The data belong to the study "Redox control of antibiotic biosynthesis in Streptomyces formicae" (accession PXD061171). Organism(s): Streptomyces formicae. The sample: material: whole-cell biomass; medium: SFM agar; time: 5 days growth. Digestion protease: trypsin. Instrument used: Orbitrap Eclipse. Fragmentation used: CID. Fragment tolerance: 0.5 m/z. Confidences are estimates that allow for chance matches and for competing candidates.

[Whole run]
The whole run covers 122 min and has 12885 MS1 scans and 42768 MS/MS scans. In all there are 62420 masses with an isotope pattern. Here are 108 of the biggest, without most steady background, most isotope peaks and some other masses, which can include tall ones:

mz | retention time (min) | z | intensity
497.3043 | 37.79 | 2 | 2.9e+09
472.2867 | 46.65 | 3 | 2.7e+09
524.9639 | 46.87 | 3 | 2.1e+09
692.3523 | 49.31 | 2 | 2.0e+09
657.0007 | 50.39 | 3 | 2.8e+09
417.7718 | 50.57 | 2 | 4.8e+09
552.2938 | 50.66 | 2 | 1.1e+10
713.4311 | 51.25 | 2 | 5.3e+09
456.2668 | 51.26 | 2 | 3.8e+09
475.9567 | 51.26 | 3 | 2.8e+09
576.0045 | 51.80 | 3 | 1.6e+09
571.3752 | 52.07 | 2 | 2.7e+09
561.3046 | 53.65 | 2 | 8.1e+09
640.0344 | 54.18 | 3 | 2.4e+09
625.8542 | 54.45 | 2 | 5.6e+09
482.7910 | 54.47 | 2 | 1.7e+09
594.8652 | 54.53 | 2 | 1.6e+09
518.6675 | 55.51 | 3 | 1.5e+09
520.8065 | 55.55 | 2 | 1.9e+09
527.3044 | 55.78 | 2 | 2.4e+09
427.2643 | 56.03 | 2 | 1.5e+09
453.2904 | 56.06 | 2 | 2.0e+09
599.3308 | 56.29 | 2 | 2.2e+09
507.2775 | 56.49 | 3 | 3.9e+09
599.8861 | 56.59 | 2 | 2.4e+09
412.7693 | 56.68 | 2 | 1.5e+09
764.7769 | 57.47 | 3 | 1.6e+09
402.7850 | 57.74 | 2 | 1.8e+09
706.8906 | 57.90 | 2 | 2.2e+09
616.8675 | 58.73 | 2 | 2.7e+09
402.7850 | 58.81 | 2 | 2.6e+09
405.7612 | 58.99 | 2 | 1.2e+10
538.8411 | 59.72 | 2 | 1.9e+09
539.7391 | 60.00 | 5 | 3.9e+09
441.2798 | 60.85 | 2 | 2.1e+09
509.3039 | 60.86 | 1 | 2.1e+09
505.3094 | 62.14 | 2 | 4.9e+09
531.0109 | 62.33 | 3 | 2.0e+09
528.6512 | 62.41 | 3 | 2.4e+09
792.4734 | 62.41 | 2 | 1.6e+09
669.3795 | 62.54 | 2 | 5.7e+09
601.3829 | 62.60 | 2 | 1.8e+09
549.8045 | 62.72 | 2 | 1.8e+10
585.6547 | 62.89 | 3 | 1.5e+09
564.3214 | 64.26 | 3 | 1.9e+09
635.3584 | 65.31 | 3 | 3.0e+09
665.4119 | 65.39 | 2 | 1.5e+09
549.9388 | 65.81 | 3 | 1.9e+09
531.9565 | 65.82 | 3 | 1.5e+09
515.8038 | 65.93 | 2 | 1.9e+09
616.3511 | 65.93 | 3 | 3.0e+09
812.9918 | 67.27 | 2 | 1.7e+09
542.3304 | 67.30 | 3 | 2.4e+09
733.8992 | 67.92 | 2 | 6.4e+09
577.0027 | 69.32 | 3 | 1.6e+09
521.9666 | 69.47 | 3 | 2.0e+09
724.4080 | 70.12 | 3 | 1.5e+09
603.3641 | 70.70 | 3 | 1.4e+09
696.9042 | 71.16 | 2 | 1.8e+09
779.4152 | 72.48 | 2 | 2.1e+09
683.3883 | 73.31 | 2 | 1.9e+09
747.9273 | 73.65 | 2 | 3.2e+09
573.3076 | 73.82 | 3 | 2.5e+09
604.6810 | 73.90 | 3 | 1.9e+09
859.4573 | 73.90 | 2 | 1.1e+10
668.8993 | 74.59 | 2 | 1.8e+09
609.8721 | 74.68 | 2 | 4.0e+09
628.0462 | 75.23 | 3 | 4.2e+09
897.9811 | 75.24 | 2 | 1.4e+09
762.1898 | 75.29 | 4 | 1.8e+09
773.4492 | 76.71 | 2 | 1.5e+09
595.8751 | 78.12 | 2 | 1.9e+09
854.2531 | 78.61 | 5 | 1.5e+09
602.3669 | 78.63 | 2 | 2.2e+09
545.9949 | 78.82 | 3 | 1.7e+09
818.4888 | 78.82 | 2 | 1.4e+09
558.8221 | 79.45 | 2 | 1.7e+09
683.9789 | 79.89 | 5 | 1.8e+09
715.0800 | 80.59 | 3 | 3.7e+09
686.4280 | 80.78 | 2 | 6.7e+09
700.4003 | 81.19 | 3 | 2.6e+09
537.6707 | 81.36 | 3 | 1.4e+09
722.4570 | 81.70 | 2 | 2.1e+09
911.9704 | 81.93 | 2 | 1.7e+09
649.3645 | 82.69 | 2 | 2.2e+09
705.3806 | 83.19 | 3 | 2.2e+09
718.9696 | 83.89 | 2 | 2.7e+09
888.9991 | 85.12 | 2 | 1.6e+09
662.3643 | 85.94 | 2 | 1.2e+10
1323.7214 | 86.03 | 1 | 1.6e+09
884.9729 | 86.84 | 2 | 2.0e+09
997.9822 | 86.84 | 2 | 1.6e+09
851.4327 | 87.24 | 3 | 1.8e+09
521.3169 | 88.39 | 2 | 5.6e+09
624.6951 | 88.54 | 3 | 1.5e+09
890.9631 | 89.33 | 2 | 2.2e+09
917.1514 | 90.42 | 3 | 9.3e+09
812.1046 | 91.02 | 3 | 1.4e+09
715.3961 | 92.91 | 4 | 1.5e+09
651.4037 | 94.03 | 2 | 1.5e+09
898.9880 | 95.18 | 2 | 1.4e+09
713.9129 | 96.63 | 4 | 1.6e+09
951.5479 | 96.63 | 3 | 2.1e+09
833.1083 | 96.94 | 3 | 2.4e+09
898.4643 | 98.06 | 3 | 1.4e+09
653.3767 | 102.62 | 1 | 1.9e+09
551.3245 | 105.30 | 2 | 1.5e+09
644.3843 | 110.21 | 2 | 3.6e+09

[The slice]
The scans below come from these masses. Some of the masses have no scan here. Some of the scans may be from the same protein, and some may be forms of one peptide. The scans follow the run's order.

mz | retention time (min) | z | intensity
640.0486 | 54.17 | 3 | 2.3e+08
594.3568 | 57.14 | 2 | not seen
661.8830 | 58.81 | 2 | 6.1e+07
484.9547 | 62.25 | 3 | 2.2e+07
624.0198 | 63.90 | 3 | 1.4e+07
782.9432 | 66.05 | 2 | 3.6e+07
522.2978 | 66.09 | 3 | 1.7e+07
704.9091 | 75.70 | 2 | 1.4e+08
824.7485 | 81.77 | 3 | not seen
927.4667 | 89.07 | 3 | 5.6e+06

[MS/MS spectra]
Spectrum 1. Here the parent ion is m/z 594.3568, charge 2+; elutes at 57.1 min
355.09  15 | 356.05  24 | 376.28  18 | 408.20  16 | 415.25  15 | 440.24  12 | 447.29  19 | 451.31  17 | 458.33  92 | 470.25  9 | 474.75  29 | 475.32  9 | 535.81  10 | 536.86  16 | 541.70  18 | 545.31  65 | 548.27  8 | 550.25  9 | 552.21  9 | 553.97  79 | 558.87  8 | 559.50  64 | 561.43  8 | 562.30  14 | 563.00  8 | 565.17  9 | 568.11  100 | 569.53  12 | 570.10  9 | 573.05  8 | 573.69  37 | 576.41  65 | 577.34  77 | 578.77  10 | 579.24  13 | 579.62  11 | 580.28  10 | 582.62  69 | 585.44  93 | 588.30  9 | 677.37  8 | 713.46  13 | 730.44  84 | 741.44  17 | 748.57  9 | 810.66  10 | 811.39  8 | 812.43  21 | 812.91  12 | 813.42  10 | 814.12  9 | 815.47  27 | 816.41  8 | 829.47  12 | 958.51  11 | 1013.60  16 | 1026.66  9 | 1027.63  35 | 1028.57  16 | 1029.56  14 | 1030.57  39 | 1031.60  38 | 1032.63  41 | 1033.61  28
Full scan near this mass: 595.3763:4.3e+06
Putative peptide: [+304.2071]-AAPADVLAR (confidence 0.99)
Ions assigned:
y4 458.33
y7 741.44
y8 812.43
b1 376.28
b2 447.29
b5 730.44
b6 829.47
b8 1013.60
b6-H2O 811.39
parent-H2O(2+) 585.44

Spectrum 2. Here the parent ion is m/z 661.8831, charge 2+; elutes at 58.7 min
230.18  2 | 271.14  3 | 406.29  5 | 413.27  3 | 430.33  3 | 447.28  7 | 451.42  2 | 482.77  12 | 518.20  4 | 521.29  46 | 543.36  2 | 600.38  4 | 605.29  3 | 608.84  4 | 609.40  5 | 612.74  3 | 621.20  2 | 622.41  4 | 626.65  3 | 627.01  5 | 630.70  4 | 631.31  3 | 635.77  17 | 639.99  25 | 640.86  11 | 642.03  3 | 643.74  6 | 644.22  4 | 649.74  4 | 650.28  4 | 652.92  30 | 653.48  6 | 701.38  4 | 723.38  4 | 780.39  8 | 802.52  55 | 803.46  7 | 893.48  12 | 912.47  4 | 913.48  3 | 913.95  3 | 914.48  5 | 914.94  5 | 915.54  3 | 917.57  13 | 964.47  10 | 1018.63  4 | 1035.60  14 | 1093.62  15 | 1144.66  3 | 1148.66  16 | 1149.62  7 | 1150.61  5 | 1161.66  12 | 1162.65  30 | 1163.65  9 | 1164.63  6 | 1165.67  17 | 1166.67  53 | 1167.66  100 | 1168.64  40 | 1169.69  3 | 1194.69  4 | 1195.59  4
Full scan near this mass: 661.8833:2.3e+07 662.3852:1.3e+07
Putative peptide: [+304.2071]-TDTTGIAALR (confidence 0.99)
Ions assigned:
y4 430.33
y5 543.36
y6 600.38
y7 701.38
y8 802.52
y9 917.57
b1 406.29
b2 521.29
b3 622.41
b4 723.38
b5 780.39
b6 893.48
b7 964.47
b8 1035.60
b9 1148.66
y2-NH3 271.14
y4-NH3 413.27
parent-H2O(2+) 652.92
y8 M+1 803.46
b9 M+1 1149.62

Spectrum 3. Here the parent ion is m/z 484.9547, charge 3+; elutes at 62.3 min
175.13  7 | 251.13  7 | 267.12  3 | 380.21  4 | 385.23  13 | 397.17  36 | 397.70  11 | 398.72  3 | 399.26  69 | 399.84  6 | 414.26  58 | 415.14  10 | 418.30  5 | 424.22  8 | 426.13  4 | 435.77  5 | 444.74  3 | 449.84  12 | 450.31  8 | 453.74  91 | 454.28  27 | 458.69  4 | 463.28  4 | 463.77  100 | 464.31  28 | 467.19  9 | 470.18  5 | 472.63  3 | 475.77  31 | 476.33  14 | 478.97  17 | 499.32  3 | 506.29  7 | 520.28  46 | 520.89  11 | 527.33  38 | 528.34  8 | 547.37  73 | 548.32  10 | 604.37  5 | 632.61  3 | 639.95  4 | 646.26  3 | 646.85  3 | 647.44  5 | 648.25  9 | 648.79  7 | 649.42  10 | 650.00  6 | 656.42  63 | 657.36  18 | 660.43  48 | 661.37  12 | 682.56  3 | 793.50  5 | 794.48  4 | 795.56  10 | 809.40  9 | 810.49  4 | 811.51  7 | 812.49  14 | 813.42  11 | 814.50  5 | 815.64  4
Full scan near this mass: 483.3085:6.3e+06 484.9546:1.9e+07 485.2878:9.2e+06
Putative peptide: [+304.2071]-LEIHELPAAR (confidence 0.99)
Ions assigned:
y1 175.13
y4 414.26
y5 527.33
y6 656.42
y7 793.50
y7(2+) 397.17
y8(2+) 453.74
b1 418.30
b2 547.37
b3 660.43
b4(2+) 399.26
b5(2+) 463.77
b6(2+) 520.28
b8(2+) 604.37
b9(2+) 639.95
parent-H2O(3+) 478.97
y4 M+1 415.14
y5 M+1 528.34
b2 M+1 548.32
y6 M+1 657.36
b3 M+1 661.37

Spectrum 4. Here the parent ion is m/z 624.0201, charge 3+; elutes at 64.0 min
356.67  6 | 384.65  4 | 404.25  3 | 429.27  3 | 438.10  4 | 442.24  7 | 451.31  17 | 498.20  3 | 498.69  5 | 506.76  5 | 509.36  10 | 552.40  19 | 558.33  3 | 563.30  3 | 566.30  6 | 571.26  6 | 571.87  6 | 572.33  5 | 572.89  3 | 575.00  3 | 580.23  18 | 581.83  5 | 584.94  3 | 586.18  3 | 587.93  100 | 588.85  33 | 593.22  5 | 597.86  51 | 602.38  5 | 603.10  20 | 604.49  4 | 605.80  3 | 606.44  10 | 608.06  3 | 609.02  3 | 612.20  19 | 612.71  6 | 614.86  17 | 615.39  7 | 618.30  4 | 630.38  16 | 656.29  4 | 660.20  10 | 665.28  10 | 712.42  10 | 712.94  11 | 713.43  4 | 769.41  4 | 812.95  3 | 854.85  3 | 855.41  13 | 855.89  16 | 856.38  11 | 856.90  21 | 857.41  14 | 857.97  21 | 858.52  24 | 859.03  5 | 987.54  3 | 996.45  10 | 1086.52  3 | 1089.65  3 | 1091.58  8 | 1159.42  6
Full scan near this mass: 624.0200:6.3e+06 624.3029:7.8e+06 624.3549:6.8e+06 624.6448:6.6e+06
Putative peptide: [+304.2071]-VAHRDELDAIISAR (confidence 0.90)
Ions assigned:
y6 630.38
y8 858.52
y9 987.54
b1 404.25
b7(2+) 563.30
b9(2+) 656.29
b10(2+) 712.94
b11(2+) 769.41
b12(2+) 812.95
y4-NH3 429.27
a5 855.41

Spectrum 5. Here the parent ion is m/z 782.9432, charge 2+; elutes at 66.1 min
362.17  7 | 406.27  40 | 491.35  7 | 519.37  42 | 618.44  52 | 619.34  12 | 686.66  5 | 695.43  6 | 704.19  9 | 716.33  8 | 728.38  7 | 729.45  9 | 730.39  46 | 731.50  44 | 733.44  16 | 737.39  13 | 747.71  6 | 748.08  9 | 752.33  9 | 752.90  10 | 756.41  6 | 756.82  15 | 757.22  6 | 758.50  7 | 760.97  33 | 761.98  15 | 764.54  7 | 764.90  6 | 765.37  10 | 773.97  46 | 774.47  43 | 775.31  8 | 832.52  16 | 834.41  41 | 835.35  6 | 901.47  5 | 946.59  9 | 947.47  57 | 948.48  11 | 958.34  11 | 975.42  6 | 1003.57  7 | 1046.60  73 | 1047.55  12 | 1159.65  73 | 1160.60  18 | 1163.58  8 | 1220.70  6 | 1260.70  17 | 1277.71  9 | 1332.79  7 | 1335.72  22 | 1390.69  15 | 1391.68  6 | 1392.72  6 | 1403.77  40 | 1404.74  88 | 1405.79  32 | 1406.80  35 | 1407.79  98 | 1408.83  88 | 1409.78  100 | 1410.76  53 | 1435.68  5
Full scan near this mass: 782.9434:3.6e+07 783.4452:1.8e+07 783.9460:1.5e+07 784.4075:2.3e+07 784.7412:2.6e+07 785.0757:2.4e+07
Putative peptide: [+304.2071]-TIVLTNGC[+57.0215]GGLR (confidence 0.99)
Ions assigned:
y6 619.34
y7 733.44
y8 834.41
y9 947.47
y10 1046.60
y11 1159.65
b1 406.27
b2 519.37
b3 618.44
b5 832.52
b6 946.59
b7 1003.57
b8 1163.58
b9 1220.70
b10 1277.71
b11 1390.69
y7-NH3 716.33
b10-NH3 1260.70
a2 491.35
parent-H2O(2+) 773.97
y8 M+1 835.35
y9 M+1 948.48
y10 M+1 1047.55
y11 M+1 1160.60
b11 M+1 1391.68

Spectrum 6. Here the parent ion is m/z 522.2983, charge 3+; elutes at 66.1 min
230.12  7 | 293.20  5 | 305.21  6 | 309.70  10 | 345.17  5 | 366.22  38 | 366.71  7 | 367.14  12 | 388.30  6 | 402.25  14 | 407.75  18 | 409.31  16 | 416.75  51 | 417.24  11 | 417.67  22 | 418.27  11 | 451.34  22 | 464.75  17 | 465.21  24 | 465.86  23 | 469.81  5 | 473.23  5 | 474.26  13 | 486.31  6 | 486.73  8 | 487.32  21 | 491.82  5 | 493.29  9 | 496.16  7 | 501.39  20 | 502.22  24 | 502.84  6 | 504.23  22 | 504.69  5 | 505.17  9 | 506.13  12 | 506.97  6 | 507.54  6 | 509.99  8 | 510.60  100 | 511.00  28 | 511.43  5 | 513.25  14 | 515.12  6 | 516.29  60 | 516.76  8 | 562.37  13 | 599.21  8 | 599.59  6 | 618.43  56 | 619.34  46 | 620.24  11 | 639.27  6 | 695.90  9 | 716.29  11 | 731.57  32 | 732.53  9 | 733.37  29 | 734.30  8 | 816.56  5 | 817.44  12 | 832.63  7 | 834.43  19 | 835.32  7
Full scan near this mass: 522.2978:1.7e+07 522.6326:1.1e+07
Same neutral mass as scan 5, at another charge and at about the same time. Recurring here: scan 5's b3, b5, y7 and y8.
Putative peptide: [+304.2071]-TIVLTNGC[+57.0215]GGLR (confidence 0.99)
Ions assigned:
y3 345.17
y4 402.25
y5 562.37
y7 733.37
y8 834.43
b3 618.43
b4 731.57
b5 832.63
b11(2+) 695.90
y8-NH3 817.44
b2-H2O 501.39
b7-H2O(2+) 493.29
y9(2+) or b6(2+) 474.26
parent-H2O(3+) 516.29
b4 M+1 732.53
y7 M+1 734.30
y8 M+1 835.32

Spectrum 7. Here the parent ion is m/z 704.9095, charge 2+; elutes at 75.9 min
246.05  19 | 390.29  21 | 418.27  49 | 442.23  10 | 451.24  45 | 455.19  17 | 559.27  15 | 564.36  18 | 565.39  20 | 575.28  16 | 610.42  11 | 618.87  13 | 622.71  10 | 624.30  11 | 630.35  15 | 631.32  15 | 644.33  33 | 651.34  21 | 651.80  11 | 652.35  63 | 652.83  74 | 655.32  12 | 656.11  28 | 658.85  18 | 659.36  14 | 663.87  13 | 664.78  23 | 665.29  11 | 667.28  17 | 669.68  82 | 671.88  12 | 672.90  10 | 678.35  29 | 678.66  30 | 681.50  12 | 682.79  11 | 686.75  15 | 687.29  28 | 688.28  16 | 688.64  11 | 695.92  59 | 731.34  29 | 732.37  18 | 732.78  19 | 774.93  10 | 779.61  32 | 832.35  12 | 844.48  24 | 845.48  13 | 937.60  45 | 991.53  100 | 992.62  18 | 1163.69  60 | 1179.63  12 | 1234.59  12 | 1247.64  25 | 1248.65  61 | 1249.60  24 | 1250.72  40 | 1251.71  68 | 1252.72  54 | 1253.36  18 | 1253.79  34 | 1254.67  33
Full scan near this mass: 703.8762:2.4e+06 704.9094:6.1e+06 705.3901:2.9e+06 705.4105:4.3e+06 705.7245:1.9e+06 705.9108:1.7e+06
Putative peptide: [+304.2071]-IFLTASPEAR (confidence 0.99)
Ions assigned:
y2 246.05
y5 559.27
y6 630.35
y7 731.34
y8 844.48
y9 991.53
b1 418.27
b2 565.39
b3 678.66
b4 779.61
b6 937.60
b8 1163.69
b9 1234.59
a1 390.29
parent-H2O(2+) 695.92
y8 M+1 845.48
y9 M+1 992.62

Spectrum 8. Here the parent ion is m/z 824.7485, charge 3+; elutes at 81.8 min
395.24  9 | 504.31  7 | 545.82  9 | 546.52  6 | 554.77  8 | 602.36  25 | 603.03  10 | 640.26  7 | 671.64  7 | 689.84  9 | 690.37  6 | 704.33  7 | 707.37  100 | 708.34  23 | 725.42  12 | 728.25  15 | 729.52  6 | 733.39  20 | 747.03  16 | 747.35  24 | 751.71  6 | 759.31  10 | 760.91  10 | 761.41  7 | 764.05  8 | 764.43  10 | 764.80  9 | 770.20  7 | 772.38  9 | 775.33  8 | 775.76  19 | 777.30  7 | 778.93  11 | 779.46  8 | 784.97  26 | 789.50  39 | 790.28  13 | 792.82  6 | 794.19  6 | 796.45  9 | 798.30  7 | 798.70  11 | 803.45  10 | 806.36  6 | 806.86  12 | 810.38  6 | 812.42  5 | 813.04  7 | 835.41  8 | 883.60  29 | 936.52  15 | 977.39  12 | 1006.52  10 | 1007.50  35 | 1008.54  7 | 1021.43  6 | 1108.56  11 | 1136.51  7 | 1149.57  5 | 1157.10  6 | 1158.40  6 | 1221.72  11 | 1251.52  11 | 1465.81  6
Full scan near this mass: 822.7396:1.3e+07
Putative peptide: [+304.2071]-ASNLVFATLDEN[+0.9840]GQPSQGYR (confidence 0.60) / [+304.2071]-ASNLVFATLDENGQ[+0.9840]PSQGYR (confidence 0.05) / another sequence or form (confidence 0.35)
Ions assigned under the best match:
y3 395.24
y6 707.37
y7 835.41
y9 1007.50
y10 1136.51
y11 1251.52
b4 690.37
b5 789.50
b6 936.52
b8 1108.56
b9 1221.72
b11 1465.81
b14(2+) 883.60
b19(2+) 1149.57
b5-NH3 772.38
b13-H2O(2+) 810.38
y13(2+) or b11(2+) 733.39
y6 M+1 708.34
y9 M+1 1008.54

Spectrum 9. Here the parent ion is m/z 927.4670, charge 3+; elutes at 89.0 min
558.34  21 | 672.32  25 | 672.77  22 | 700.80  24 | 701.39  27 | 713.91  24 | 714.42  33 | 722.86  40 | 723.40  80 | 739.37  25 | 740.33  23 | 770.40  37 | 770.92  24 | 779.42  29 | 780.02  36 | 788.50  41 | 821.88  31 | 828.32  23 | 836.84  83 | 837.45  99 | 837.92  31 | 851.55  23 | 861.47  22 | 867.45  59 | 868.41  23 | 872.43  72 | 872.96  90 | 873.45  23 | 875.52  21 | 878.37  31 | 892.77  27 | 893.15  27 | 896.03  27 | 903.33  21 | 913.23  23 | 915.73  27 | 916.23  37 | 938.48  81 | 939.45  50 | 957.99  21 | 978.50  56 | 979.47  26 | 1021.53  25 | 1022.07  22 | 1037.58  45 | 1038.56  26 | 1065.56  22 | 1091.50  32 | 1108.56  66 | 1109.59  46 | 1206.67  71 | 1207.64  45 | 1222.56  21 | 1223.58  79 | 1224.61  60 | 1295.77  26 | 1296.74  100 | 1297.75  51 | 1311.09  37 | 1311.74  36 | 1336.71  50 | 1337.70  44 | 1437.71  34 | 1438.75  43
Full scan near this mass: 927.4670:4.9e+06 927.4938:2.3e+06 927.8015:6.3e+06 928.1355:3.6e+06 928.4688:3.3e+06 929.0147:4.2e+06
Putative peptide: [+304.2071]-SALSEADIDHTIDAVAQAC[+57.0215]AVYR (confidence 0.99)
Ions assigned:
y6 739.37
y7 867.45
y8 938.48
y9 1037.58
y10 1108.56
y11 1223.58
y12 1336.71
y13 1437.71
b7 978.50
b9 1206.67
b10(2+) 672.32
b11(2+) 722.86
b14(2+) 872.43
b16(2+) 957.99
b17(2+) 1021.53
b21(2+) 1222.56
y16-H2O(2+) 893.15
b3-H2O 558.34
b11-H2O(2+) 713.91
b15-H2O(2+) 913.23
y7 M+1 868.41
y8 M+1 939.45
b7 M+1 979.47
y9 M+1 1038.56
y10 M+1 1109.59
b9 M+1 1207.64
y11 M+1 1224.61
y12 M+1 1337.70

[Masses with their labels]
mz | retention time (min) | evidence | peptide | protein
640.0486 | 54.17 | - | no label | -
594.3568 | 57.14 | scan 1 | [+304.2071]-AAPADVLAR | Winged helix DNA-binding domain-containing protein (A0A291QA11)
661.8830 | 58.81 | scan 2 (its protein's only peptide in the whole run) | [+304.2071]-TDTTGIAALR | Sugar phosphate isomerase/epimerase (A0A291QKF3) (rests on one peptide)
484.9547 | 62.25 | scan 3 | [+304.2071]-LEIHELPAAR | Winged helix DNA-binding domain-containing protein (A0A291QA11)
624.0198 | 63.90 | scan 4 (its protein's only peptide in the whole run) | [+304.2071]-VAHRDELDAIISAR | L-carnitine dehydratase/bile acid-inducible protein F (A0A291Q2P2) (rests on one peptide)
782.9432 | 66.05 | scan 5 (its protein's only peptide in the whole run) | [+304.2071]-TIVLTNGC[+57.0215]GGLR | Purine nucleoside phosphorylase (A0A291QES9) (rests on one peptide)
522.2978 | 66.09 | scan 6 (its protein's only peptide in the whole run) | [+304.2071]-TIVLTNGC[+57.0215]GGLR | Purine nucleoside phosphorylase (A0A291QES9) (rests on one peptide)
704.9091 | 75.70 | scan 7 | [+304.2071]-IFLTASPEAR | cmk
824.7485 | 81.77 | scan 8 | [+304.2071]-ASNLVFATLDEN[+0.9840]GQPSQGYR (uncertain) | Glutamate-1-semialdehyde aminotransferase (A0A291Q0Z0), if the peptide is right
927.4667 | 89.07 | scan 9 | [+304.2071]-SALSEADIDHTIDAVAQAC[+57.0215]AVYR | Glutamate-1-semialdehyde aminotransferase (A0A291Q0Z0)

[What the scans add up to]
- Scans 1 and 3: 2 peptides of Winged helix DNA-binding domain-containing protein (KY5_3523c, A0A291QA11). These scans cover residues 22-30 and 64-73 of its 390 residues.